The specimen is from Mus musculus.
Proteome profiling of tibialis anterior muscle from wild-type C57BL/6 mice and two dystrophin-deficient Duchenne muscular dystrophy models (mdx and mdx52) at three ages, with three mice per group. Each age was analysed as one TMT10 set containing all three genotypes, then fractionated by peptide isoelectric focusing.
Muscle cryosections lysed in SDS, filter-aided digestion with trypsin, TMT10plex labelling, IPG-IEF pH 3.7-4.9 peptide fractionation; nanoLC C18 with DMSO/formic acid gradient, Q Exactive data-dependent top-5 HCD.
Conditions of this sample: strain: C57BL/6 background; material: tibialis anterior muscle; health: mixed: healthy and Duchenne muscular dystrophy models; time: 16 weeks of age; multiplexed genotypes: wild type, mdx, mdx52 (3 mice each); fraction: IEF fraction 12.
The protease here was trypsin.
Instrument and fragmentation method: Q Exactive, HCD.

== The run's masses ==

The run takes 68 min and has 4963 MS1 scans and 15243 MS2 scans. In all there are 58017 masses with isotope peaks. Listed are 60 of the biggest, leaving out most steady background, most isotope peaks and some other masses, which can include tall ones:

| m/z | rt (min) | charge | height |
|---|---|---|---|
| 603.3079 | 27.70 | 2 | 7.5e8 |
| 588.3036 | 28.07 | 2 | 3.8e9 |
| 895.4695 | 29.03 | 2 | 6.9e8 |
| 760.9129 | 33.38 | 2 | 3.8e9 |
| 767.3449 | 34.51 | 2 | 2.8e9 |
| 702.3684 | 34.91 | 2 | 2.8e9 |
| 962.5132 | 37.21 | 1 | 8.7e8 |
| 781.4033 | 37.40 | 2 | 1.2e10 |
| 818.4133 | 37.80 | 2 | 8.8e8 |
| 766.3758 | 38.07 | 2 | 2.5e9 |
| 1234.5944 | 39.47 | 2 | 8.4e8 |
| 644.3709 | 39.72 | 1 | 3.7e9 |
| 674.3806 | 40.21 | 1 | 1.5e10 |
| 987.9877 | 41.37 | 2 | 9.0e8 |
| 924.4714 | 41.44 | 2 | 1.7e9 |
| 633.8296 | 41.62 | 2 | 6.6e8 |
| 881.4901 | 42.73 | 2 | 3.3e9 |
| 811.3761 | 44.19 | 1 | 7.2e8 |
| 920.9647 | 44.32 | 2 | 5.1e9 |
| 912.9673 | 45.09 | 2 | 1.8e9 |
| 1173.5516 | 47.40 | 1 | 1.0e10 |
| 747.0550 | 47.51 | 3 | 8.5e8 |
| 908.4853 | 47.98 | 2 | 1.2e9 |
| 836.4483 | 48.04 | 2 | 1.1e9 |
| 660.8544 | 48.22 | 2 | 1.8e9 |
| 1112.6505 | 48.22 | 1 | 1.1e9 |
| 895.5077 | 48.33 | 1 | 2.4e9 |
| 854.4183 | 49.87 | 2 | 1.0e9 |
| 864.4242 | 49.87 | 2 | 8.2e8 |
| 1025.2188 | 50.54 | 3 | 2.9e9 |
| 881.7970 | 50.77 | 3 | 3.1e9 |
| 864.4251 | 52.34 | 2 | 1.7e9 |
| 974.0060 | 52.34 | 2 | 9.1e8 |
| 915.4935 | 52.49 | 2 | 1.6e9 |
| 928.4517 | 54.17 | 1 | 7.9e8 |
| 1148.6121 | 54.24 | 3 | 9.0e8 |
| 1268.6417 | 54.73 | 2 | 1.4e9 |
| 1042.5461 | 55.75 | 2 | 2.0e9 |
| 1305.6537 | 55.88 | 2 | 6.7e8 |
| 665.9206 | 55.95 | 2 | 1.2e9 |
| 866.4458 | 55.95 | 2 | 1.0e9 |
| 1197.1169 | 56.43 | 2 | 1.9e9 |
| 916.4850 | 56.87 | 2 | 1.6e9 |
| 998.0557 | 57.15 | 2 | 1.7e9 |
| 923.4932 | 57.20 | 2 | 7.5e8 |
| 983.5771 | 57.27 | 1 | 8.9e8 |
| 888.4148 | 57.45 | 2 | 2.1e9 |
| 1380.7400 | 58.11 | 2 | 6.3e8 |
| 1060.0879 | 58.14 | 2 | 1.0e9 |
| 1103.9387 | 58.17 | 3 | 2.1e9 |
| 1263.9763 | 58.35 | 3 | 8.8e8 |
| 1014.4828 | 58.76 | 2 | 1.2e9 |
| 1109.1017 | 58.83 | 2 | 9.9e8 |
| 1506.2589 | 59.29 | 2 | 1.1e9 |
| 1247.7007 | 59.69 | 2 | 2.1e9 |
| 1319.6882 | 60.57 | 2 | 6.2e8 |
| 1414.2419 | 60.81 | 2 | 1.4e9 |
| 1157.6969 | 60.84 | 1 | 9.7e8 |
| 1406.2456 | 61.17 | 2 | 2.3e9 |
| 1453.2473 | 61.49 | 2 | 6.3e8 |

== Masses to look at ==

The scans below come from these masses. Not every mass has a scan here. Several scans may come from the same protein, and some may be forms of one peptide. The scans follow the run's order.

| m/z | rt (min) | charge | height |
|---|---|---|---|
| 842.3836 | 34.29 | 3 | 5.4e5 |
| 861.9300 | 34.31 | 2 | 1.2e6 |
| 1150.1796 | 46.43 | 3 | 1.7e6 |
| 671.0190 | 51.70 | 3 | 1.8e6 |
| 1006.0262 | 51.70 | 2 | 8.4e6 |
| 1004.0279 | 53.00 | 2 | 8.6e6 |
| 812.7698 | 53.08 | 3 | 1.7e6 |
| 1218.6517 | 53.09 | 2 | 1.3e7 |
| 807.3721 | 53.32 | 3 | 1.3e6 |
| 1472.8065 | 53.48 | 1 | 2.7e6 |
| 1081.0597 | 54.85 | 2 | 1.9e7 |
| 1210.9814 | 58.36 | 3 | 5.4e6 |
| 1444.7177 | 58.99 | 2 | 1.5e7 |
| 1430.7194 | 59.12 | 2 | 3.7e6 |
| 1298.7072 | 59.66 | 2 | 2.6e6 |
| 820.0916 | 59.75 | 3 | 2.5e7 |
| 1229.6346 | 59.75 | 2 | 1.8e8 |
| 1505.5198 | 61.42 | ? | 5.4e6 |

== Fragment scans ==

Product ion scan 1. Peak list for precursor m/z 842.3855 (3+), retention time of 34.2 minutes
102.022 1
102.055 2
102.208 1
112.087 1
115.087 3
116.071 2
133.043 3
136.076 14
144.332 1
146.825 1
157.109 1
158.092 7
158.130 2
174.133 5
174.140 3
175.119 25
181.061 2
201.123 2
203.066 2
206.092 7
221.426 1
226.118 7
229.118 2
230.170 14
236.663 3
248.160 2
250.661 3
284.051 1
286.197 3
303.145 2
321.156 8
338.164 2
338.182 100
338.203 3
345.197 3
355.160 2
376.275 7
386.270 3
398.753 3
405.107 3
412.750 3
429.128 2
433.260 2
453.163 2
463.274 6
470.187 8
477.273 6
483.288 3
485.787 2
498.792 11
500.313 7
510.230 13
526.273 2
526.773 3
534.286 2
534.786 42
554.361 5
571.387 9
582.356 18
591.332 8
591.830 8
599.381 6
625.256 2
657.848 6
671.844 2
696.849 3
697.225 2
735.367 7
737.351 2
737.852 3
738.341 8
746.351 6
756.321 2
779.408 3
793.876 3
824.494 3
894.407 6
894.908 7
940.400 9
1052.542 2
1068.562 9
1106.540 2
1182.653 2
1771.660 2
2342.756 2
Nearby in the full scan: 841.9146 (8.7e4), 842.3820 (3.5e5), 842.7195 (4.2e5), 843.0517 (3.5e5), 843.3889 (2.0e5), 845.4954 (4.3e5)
First choice: [+229.1629]-RNVPQEDIC[+57.0215]EDSDIDGDYR (confident)
What each peak is: 338.18: y(2), 534.79: b(7)++, 175.12: y(1), 582.36: b(3)-NH3, 230.17: intact tag, 136.08: immonium Y, 510.23: y(4), 1068.56: b(7), 571.39: a(3), 940.40: y(8), 321.16: y(2)-NH3, 470.19: internal PQED, 591.83: b(8)++ iso1, 738.34: y(6), 591.33: b(8)++, 894.91: b(13)++ iso1, 158.09: y(1)-NH3, 500.31: b(2), 226.12: internal PQ, 477.27: b(6)++, 599.38: b(3), 894.41: b(13)++, 412.75: b(5)++, 386.27: b(1), 250.66: b(2)++, 405.11: internal C[+57.0215]ED, 483.29: b(2)-NH3, 133.04: immonium C(cam), 824.49: b(5), 526.77: b(7)-NH3++ iso1, 229.12: internal DI, 355.16: internal PQE, 526.27: b(7)-NH3++, 625.26: y(5), 201.12: internal DI-CO, 102.06: immonium E, 203.07: internal DS, 112.09: immonium R-NH3, 157.11: y(1)-H2O

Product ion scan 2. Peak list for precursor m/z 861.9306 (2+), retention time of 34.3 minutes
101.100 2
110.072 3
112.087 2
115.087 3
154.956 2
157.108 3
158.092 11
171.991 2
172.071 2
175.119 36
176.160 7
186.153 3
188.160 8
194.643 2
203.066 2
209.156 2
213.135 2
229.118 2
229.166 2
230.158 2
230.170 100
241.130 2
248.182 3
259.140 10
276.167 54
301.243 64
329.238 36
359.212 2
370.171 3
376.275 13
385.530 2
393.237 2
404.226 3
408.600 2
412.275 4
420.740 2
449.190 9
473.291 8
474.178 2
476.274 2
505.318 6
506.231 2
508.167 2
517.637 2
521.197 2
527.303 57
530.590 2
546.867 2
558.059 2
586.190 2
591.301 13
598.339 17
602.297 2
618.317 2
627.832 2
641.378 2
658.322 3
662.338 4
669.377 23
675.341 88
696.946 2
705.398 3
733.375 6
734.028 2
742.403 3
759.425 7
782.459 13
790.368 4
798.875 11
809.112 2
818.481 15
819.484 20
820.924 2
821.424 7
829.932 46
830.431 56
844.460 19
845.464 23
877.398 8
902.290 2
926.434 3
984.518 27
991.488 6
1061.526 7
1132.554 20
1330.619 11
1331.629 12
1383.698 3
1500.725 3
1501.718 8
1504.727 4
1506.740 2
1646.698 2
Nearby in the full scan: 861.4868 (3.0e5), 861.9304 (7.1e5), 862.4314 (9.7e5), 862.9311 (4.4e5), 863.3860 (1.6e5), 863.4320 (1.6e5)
First choice: [+229.1629]-VM[+15.9949]DAALSDGNVETR (confident)
What each peak is: 230.17: intact tag, 675.34: y(6), 301.24: a(1), 527.30: b(3)-CH4SO, 830.43: prec-CH4SO++ iso1, 276.17: y(2), 829.93: prec-CH4SO++, 175.12: y(1), 329.24: b(1), 984.52: b(8)-CH4SO, 669.38: b(5)-CH4SO, 1132.55: y(11), 598.34: b(4)-CH4SO, 782.46: b(6)-CH4SO, 591.30: b(3), 1331.63: y(13)-CH4SO iso1, 1330.62: y(13)-CH4SO, 158.09: y(1)-NH3, 259.14: y(2)-NH3, 877.40: y(8), 1061.53: y(10), 733.38: b(5), 662.34: b(4), 790.37: y(7), 412.28: b(2)-CH4SO, 157.11: y(1)-H2O, 658.32: y(6)-NH3, 1383.70: b(12)-CH4SO, 476.27: b(2), 112.09: immonium R-NH3, 618.32: y(5)

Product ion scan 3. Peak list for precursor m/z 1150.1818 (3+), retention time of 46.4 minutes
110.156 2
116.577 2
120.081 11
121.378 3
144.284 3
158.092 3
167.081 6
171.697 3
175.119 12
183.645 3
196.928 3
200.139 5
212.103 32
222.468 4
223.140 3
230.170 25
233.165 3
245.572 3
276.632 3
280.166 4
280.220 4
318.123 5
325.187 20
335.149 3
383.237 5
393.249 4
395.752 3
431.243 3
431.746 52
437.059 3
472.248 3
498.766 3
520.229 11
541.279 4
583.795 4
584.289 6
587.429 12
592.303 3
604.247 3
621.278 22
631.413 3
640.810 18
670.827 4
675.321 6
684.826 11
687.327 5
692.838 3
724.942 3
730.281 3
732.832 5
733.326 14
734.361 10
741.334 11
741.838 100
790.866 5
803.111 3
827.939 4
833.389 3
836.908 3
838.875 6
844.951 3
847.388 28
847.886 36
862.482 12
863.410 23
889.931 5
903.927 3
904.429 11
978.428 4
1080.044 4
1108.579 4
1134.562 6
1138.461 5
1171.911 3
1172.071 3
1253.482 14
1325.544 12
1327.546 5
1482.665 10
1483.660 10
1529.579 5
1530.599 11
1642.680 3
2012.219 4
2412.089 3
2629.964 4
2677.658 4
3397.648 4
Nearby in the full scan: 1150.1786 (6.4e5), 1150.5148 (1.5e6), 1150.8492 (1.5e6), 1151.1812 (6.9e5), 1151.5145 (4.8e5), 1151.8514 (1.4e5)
First choice: [+229.1629]-K[+229.1629]C[+57.0215]DC[+57.0215]SGNSDPNLIFEDC[+57.0215]DEITGQC[+57.0215]R (confident)
What each peak is: 741.84: b(9)++, 431.75: b(3)++, 847.89: b(11)++ iso1, 212.10: internal PN, 847.39: b(11)++, 230.17: intact tag, 863.41: y(7), 621.28: y(5), 325.19: internal PNL, 640.81: b(7)++, 733.33: b(9)-NH3++, 1253.48: y(10), 175.12: y(1), 862.48: b(3), 587.43: b(1), 120.08: immonium F, 520.23: y(4), 1483.66: b(9) iso1, 1482.67: b(9), 734.36: y(6), 675.32: b(8)-H2O++, 838.88: b(11)-NH3++, 732.83: b(9)-H2O++, 318.12: y(2)-NH3, 1138.46: y(9), 978.43: y(8), 583.80: b(6)++, 335.15: y(2), 903.93: b(12)++, 1642.68: y(13), 604.25: y(5)-NH3, 158.09: y(1)-NH3

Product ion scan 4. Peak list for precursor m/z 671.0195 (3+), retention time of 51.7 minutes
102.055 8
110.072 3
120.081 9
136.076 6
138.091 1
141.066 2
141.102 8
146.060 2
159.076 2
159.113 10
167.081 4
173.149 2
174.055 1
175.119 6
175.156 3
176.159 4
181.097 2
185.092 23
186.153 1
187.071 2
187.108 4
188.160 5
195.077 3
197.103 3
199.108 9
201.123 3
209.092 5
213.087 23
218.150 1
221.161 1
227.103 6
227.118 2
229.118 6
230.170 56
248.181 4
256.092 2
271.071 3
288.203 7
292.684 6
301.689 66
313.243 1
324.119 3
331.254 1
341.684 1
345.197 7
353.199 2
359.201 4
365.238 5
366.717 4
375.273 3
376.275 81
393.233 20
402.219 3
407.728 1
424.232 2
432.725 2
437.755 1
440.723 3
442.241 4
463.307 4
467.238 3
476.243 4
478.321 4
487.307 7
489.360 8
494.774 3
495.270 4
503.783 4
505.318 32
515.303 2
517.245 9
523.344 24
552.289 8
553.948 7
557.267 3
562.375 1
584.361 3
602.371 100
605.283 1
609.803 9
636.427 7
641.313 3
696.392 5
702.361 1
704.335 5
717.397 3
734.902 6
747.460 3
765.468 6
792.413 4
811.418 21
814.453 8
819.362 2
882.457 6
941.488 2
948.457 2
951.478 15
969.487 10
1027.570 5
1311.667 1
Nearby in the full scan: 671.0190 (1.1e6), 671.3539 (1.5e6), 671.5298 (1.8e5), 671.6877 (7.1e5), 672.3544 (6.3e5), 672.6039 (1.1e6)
First choice: [+229.1629]-YLW[+3.9949]DASVEPDPEK[+229.1629] (fairly confident)
What each peak is: 602.37: y(3), 376.28: y(1), 301.69: y(3)++, 230.17: intact tag, 505.32: y(2), 213.09: internal PD, 185.09: internal PD-CO, 811.42: b(4), 393.23: b(1), 951.48: b(6)-H2O, 969.49: b(6), 159.11: internal SV-CO, 199.11: internal EP-CO, 814.45: y(5), 102.06: immonium E, 487.31: y(2)-H2O, 882.46: b(5), 136.08: immonium Y, 229.12: internal VE, 227.10: internal EP, 292.68: y(3)-H2O++, 209.09: internal EP-H2O, 696.39: b(3), 365.24: a(1), 478.32: a(2), 187.11: internal SV, 359.20: y(4)++, 201.12: internal VE-CO, 584.36: y(3)-H2O, 717.40: y(4), 141.07: internal AS-H2O, 187.07: internal DA, 159.08: internal AS, 941.49: a(6), 407.73: y(5)++

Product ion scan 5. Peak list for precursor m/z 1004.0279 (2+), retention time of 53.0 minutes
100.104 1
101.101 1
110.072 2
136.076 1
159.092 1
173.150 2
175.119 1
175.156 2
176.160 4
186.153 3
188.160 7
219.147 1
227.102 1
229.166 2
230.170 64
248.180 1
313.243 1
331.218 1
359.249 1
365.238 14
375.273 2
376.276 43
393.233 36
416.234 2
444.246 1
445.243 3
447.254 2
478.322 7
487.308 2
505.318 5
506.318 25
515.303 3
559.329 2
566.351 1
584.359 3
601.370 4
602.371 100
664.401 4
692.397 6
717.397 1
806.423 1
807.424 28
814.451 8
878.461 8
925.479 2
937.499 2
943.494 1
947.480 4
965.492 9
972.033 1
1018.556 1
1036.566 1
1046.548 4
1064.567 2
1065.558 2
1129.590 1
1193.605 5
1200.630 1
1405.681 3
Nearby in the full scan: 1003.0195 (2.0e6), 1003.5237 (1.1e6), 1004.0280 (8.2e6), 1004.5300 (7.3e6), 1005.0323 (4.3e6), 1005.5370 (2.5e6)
Against scan 4, this peptide measures about 4.00 Da lighter. Recurring here: scan 4's b(1), y(1), y(2), y(3), y(4) and y(5). Moved by the same mass: scan 4's b(3) to 692.40, b(4) to 807.42, b(5) to 878.46, b(6) to 965.49.
First choice: [+229.1629]-YLWDASVEPDPEK[+229.1629] (confident)
What each peak is: 602.37: y(3), 230.17: intact tag, 376.28: y(1), 393.23: b(1), 807.42: b(4), 506.32: b(2), 365.24: a(1), 965.49: b(6), 814.45: y(5), 878.46: b(5), 478.32: a(2), 692.40: b(3), 505.32: y(2), 1193.61: b(8), 1046.55: b(7)-H2O, 947.48: b(6)-H2O, 664.40: a(3), 1405.68: b(10), 584.36: y(3)-H2O, 1064.57: b(7), 937.50: a(6), 487.31: y(2)-H2O, 925.48: y(6)-H2O, 1200.63: y(9), 359.25: y(1)-NH3, 717.40: y(4), 943.49: y(6), 227.10: internal EP, 136.08: immonium Y, 1036.57: a(7), 159.09: immonium W, 1129.59: y(8)

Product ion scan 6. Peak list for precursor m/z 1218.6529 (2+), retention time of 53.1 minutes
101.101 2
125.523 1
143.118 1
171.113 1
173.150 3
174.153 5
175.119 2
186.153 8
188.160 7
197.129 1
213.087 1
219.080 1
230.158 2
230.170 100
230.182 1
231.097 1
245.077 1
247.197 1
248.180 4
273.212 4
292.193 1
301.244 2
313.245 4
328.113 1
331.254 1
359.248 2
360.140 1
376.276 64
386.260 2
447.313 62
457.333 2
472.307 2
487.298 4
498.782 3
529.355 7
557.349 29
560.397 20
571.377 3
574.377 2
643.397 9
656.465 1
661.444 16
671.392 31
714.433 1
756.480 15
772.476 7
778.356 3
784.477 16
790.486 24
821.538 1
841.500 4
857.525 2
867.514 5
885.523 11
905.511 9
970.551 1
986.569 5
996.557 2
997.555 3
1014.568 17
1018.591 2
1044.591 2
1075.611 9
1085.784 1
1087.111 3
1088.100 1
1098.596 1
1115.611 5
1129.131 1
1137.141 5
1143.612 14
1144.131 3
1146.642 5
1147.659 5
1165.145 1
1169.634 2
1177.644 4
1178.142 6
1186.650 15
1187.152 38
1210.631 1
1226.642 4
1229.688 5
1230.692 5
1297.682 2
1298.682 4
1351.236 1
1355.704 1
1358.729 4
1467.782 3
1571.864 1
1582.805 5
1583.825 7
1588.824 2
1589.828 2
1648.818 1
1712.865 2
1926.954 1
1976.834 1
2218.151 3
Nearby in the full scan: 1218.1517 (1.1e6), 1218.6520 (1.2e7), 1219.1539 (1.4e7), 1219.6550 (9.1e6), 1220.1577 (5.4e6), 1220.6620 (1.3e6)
First choice: [+229.1629]-VK[+100.0160]NLTEEM[+15.9949]AGLDETIAK[+229.1629] (fairly confident)
What each peak is: 230.17: intact tag, 376.28: y(1), 447.31: y(2), 1187.15: prec-CH4SO++ iso1, 671.39: b(3), 557.35: b(2), 790.49: y(5), 560.40: y(3), 1014.57: b(6), 784.48: b(4), 661.44: y(4), 1186.65: prec-CH4SO++, 756.48: a(4), 1143.61: b(7), 885.52: b(5), 643.40: a(3), 905.51: y(6), 1075.61: y(8), 529.36: a(2), 772.48: y(5)-H2O, 867.51: b(5)-H2O, 1230.69: y(10)-CH4SO iso1, 1229.69: y(10)-CH4SO, 986.57: a(6), 1115.61: a(7), 1358.73: y(11)-CH4SO, 1226.64: b(8)-CH4SO, 1467.78: b(11)-CH4SO, 1297.68: b(9)-CH4SO, 1589.83: y(13)-CH4SO iso1, 301.24: a(1), 1588.82: y(13)-CH4SO, 857.53: a(5), 359.25: y(1)-NH3, 996.56: b(6)-H2O, 1018.59: y(7), 231.10: internal TE, 143.12: internal GL-CO, 360.14: internal TEE, 213.09: internal TE-H2O, 245.08: internal DE, 219.08: internal M[+15.9949]A, 171.11: internal GL

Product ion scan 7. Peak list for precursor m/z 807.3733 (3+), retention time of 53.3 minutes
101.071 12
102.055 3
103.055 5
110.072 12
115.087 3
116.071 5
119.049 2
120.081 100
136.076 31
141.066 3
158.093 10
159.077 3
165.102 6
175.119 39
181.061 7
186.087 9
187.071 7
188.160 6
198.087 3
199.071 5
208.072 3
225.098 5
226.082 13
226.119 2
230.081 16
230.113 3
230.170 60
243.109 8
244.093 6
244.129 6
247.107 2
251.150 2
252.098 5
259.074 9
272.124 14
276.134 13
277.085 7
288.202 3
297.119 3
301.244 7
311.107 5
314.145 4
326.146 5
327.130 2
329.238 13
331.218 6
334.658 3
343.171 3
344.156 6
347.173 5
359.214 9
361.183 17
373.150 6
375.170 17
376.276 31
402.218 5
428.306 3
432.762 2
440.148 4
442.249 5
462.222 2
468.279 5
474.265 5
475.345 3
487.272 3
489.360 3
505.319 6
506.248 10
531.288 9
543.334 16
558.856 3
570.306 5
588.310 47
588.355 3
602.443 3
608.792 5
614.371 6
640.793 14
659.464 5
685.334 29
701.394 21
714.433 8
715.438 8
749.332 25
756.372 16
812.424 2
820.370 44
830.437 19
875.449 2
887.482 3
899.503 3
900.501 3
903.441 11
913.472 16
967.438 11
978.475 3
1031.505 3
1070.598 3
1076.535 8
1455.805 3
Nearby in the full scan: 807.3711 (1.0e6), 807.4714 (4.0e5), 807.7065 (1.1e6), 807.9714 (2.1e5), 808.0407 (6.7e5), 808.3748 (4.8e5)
First choice: [+229.1629]-EM[+15.9949]QDAFQNAYM[+15.9949]ELGGLGER (confident)
What each peak is: 120.08: immonium F, 230.17: intact tag, 588.31: y(6), 820.37: b(5), 175.12: y(1), 136.08: immonium Y, 685.33: b(4)-CH4SO, 749.33: b(4), 701.39: y(7), 830.44: y(8), 361.18: y(3), 756.37: b(5)-CH4SO, 913.47: y(9)-CH4SO, 276.13: internal FQ, 101.07: immonium Q, 967.44: b(6), 903.44: b(6)-CH4SO, 158.09: y(1)-NH3, 506.25: b(2), 359.21: b(1), 531.29: y(5), 259.07: internal M[+15.9949]E-H2O, 186.09: internal NA, 1076.54: y(10)-CH4SO, 243.11: internal QN, 277.09: internal M[+15.9949]E, 187.07: internal DA, 331.22: a(1), 344.16: y(3)-NH3, 244.09: internal QD, 347.17: internal AFQ, 442.25: b(2)-CH4SO, 311.11: internal YM[+15.9949], 570.31: b(3)-CH4SO, 474.27: y(4), 440.15: internal YM[+15.9949]E, 314.15: internal QNA, 102.06: immonium E, 1031.51: b(7)-CH4SO, 159.08: internal DA-CO, 343.17: y(3)-H2O, 812.42: y(8)-H2O

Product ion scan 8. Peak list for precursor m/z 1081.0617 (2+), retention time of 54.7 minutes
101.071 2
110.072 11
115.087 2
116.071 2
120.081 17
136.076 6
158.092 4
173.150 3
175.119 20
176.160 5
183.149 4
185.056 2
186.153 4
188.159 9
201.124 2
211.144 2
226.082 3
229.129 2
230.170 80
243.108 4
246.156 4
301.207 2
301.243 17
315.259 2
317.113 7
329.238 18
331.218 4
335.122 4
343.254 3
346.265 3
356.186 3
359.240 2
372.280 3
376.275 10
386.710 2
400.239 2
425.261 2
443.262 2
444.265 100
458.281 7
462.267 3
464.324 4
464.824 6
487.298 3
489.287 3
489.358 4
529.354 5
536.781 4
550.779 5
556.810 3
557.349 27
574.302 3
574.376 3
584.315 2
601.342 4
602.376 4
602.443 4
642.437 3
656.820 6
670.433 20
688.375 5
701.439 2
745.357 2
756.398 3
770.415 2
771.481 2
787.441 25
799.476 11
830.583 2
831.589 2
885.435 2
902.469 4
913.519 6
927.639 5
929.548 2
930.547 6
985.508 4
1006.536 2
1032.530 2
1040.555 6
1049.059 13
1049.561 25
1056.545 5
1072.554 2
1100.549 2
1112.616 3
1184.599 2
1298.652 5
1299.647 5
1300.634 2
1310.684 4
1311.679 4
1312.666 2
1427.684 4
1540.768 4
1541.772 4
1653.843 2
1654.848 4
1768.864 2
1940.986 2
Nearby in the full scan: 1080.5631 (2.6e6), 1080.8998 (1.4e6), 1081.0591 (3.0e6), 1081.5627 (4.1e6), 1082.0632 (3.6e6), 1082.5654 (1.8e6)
First choice: [+229.1629]-VDILENQAM[+15.9949]DVSNQLAR (confident)
What each peak is: 444.27: b(2), 230.17: intact tag, 557.35: b(3), 1049.56: prec-CH4SO++ iso1, 787.44: y(7), 670.43: b(4), 175.12: y(1), 329.24: b(1), 301.24: a(1), 1049.06: prec-CH4SO++, 799.48: b(5), 913.52: b(6), 1056.55: y(10)-CH4SO, 529.35: a(3), 1299.65: y(12)-CH4SO iso1, 1298.65: y(12)-CH4SO, 688.38: y(6), 158.09: y(1)-NH3, 243.11: internal NQ, 1541.77: y(14)-CH4SO iso1, 1427.68: y(13)-CH4SO, 601.34: y(5), 985.51: y(9)-CH4SO, 1311.68: b(10)-CH4SO iso1, 246.16: y(2), 1540.77: y(14)-CH4SO, 902.47: y(8), 1310.68: b(10)-CH4SO, 487.30: y(4), 642.44: a(4), 1112.62: b(8), 1072.55: prec-NH3++, 229.13: y(2)-NH3, 359.24: y(3), 584.32: y(5)-NH3, 885.44: y(8)-NH3, 1184.60: y(11)-CH4SO, 101.07: immonium Q, 771.48: a(5), 770.42: y(7)-NH3

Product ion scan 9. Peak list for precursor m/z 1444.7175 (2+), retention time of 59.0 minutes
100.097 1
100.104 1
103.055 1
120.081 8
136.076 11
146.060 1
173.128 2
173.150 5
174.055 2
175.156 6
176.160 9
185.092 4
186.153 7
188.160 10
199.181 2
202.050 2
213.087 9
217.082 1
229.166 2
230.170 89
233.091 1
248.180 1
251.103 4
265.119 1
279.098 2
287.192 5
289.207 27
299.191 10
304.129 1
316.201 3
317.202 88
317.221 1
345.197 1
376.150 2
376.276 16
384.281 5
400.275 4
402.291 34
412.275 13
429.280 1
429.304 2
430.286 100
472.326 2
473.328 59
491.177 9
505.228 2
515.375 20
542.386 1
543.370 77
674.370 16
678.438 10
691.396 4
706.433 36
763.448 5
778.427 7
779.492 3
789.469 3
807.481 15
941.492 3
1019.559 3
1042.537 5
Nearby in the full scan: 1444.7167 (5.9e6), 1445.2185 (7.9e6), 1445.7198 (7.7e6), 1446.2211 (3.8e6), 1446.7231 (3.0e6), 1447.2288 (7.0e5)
First choice: [+229.1629]-SLIYTPDYDSFSLDTYSW[+31.9898]PK[+229.1629] (fairly confident)
What each peak is: 430.29: b(2), 230.17: intact tag, 317.20: b(1), 543.37: b(3), 473.33: y(2), 706.43: b(4), 402.29: a(2), 289.21: a(1), 515.38: a(3), 674.37: y(3)-NH3, 376.28: y(1), 807.48: b(5), 412.28: b(2)-H2O, 136.08: immonium Y, 678.44: a(4), 213.09: internal PD, 491.18: internal PDYD, 120.08: immonium F, 778.43: y(4), 1042.54: y(6), 185.09: internal PD-CO, 691.40: y(3), 251.10: internal YS, 789.47: b(5)-H2O, 1019.56: b(7), 941.49: y(5), 376.15: internal PDY, 279.10: internal DY, 233.09: internal YS-H2O, 265.12: internal YT, 217.08: internal DT

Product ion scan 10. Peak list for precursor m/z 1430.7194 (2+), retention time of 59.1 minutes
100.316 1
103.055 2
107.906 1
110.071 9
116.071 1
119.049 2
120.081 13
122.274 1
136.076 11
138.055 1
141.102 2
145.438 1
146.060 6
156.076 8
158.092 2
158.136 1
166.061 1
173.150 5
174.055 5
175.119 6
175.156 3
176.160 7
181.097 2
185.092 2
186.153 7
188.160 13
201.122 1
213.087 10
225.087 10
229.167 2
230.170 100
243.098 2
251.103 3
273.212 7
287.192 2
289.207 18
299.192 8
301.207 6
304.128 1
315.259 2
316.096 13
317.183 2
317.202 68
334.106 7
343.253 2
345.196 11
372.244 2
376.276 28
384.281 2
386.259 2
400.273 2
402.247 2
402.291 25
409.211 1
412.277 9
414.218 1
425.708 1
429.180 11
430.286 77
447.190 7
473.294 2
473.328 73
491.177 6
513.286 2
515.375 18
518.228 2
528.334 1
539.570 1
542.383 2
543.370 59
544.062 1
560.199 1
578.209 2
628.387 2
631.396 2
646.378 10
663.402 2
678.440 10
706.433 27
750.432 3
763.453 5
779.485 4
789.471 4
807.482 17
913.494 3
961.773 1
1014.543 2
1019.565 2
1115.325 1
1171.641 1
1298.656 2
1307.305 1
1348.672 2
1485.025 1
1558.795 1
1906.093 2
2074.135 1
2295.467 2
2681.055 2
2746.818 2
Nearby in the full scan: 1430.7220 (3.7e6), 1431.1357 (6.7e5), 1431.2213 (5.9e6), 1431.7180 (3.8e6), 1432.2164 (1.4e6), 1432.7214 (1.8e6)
Against scan 9, the neutral mass is about 28.00 Da lighter. Shared peaks include scan 9's b(1), b(2), b(3), b(4), b(5), b(7), y(1) and y(2). Shifted by that mass: scan 9's y(3) to 663.40, y(4) to 750.43, y(5) to 913.49, y(6) to 1014.54.
First choice: [+229.1629]-SLIYTPDYDSFSLDTYSW[+3.9949]PK[+229.1629] (fairly confident)
What each peak is: 230.17: intact tag, 430.29: b(2), 473.33: y(2), 317.20: b(1), 543.37: b(3), 376.28: y(1), 706.43: b(4), 402.29: a(2), 289.21: a(1), 515.38: a(3), 807.48: b(5), 120.08: immonium F, 136.08: immonium Y, 646.38: y(3)-NH3, 213.09: internal PD, 678.44: a(4), 412.28: b(2)-H2O, 491.18: internal PDYD, 789.47: b(5)-H2O, 779.49: a(5), 750.43: y(4), 913.49: y(5), 251.10: internal YS, 1019.57: b(7), 663.40: y(3), 1014.54: y(6), 185.09: internal PD-CO, 578.21: internal PDYDS, 201.12: internal SL

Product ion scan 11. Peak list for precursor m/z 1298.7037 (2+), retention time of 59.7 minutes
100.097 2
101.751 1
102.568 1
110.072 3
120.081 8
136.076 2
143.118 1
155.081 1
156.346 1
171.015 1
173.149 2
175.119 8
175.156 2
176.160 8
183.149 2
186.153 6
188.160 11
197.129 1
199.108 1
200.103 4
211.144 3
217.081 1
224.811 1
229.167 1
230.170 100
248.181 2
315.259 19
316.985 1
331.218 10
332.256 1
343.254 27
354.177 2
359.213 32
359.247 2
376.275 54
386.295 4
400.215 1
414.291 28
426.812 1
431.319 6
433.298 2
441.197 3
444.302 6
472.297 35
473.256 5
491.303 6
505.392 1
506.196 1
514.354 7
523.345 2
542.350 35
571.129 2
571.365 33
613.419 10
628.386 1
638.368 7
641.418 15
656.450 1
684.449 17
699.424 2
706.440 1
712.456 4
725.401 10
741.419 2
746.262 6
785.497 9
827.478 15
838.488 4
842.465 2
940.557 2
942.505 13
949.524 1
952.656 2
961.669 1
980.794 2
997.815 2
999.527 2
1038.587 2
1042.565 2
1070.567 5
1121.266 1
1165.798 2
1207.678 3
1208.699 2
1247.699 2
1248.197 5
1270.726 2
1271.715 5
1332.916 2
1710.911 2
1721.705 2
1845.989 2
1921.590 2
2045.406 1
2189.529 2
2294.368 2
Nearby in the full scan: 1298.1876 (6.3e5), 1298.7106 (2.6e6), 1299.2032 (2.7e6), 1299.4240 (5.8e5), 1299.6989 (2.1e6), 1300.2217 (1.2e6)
First choice: [+229.1629]-LAQVADDGAFTAGLAQLSFDK[+229.1629] (confident)
What each peak is: 230.17: intact tag, 376.28: y(1), 542.35: b(3), 414.29: b(2), 343.25: b(1), 315.26: a(1), 827.48: b(6), 641.42: b(4), 942.51: b(7), 613.42: a(4), 725.40: y(4), 120.08: immonium F, 514.35: a(3), 638.37: y(3), 491.30: y(2), 1070.57: b(9), 386.30: a(2), 712.46: b(5), 838.49: y(5), 1207.68: y(9), 1042.57: a(9), 999.53: b(8), 359.25: y(1)-NH3, 949.52: y(6)-NH3

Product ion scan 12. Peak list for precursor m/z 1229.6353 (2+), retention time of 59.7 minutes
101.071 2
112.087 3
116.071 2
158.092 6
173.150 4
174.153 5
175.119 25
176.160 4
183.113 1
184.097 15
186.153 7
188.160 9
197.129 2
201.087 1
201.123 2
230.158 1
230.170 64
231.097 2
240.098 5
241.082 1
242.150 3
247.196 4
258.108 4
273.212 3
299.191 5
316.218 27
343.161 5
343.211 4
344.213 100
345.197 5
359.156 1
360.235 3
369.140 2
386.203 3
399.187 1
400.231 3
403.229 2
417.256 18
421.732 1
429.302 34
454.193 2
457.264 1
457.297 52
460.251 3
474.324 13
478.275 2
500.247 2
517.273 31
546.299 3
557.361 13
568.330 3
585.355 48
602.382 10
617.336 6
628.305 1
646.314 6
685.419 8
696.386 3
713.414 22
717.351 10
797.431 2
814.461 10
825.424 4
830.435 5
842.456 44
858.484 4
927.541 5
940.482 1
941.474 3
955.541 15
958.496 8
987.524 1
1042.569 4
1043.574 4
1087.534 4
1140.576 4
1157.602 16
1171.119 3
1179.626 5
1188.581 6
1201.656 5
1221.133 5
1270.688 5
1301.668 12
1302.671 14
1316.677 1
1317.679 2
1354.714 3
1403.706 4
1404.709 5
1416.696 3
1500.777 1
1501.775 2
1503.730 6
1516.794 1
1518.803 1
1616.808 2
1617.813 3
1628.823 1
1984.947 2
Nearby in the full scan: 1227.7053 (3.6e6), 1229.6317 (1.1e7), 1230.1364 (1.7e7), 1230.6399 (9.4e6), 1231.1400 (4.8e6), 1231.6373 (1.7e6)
First choice: [+229.1629]-NLQQEISDLTEQIAEGGK[+100.0160]R (fairly confident)
What each peak is: 344.21: b(1), 230.17: intact tag, 457.30: b(2), 585.36: b(3), 842.46: b(5), 429.30: a(2), 517.27: y(4), 316.22: a(1), 175.12: y(1), 713.41: b(4), 1157.60: b(8), 955.54: b(6), 1302.67: y(11) iso1, 557.36: a(3), 1301.67: y(11), 717.35: y(6), 814.46: a(5), 958.50: y(8), 685.42: a(4), 1188.58: y(10), 646.31: y(5), 1503.73: y(13), 158.09: y(1)-NH3, 343.16: internal GGK[+100.0160], 1221.13: prec-NH3++, 240.10: internal QE-H2O, 927.54: a(6), 830.44: y(7), 1270.69: b(9), 1043.57: b(7) iso1, 1042.57: b(7), 1140.58: b(8)-NH3, 825.42: b(5)-NH3, 1087.53: y(9), 258.11: internal QE, 112.09: immonium R-NH3, 460.25: y(3), 386.20: y(2)-NH3, 1617.81: y(14) iso1, 568.33: b(3)-NH3, 1416.70: y(12), 242.15: internal LQ, 696.39: b(4)-NH3, 1354.71: b(10)-NH3, 941.47: y(8)-NH3, 500.25: y(4)-NH3, 1616.81: y(14), 201.12: internal IS, 1984.95: y(17)-NH3, 231.10: internal TE, 101.07: immonium Q, 403.23: y(2), 359.16: internal TEQ, 940.48: y(8)-H2O, 628.31: y(5)-H2O, 1500.78: b(11), 201.09: internal AE, 183.11: internal IS-H2O, 1628.82: b(12)

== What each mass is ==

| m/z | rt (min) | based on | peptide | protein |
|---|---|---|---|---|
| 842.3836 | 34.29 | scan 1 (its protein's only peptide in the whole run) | [+229.1629]-RNVPQEDIC[+57.0215]EDSDIDGDYR | Kpna4 (rests on one peptide) |
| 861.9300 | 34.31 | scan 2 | [+229.1629]-VM[+15.9949]DAALSDGNVETR | Heatr5a |
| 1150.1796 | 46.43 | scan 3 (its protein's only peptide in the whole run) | [+229.1629]-K[+229.1629]C[+57.0215]DC[+57.0215]SGNSDPNLIFEDC[+57.0215]DEITGQC[+57.0215]R | Lama4 (rests on one peptide) |
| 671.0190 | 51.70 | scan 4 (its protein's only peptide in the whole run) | [+229.1629]-YLW[+3.9949]DASVEPDPEK[+229.1629] | Ndufb7 (rests on one peptide) |
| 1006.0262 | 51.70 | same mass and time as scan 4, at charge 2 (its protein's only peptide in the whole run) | [+229.1629]-YLW[+3.9949]DASVEPDPEK[+229.1629] | Ndufb7 (rests on one peptide) |
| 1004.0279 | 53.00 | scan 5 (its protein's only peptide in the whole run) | [+229.1629]-YLWDASVEPDPEK[+229.1629] | Ndufb7 (rests on one peptide) |
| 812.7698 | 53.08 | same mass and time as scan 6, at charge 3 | [+229.1629]-VK[+100.0160]NLTEEM[+15.9949]AGLDETIAK[+229.1629] | Myh1 (or a close relative) |
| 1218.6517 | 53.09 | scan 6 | [+229.1629]-VK[+100.0160]NLTEEM[+15.9949]AGLDETIAK[+229.1629] | Myh1 (or a close relative) |
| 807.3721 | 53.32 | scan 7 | [+229.1629]-EM[+15.9949]QDAFQNAYM[+15.9949]ELGGLGER | Atp1a2 |
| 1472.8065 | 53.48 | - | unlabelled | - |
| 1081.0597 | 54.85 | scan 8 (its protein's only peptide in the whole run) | [+229.1629]-VDILENQAM[+15.9949]DVSNQLAR | Gstm4 (rests on one peptide) |
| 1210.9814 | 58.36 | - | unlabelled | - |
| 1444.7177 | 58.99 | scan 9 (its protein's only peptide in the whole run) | [+229.1629]-SLIYTPDYDSFSLDTYSW[+31.9898]PK[+229.1629] | Me3 (rests on one peptide) |
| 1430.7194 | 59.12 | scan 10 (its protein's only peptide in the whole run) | [+229.1629]-SLIYTPDYDSFSLDTYSW[+3.9949]PK[+229.1629] | Me3 (rests on one peptide) |
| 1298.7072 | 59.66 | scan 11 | [+229.1629]-LAQVADDGAFTAGLAQLSFDK[+229.1629] | Heatr5a |
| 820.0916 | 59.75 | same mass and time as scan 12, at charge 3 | [+229.1629]-NLQQEISDLTEQIAEGGK[+100.0160]R | Myh1 (or a close relative) |
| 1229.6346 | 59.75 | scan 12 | [+229.1629]-NLQQEISDLTEQIAEGGK[+100.0160]R | Myh1 (or a close relative) |
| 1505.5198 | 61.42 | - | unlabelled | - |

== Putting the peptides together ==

- Scans 2 and 11: 2 peptides of HEAT repeat-containing protein 5A (Heatr5a, Q5PRF0). These scans cover residues 394-407 and 881-901 of its 2038 residues.
- Scans 6 and 12: 2 peptides of Myosin-1 (Myh1, Q5SX40). These scans cover residues 982-998 and 1511-1529 of its 1942 residues. Each could also come from a close relative.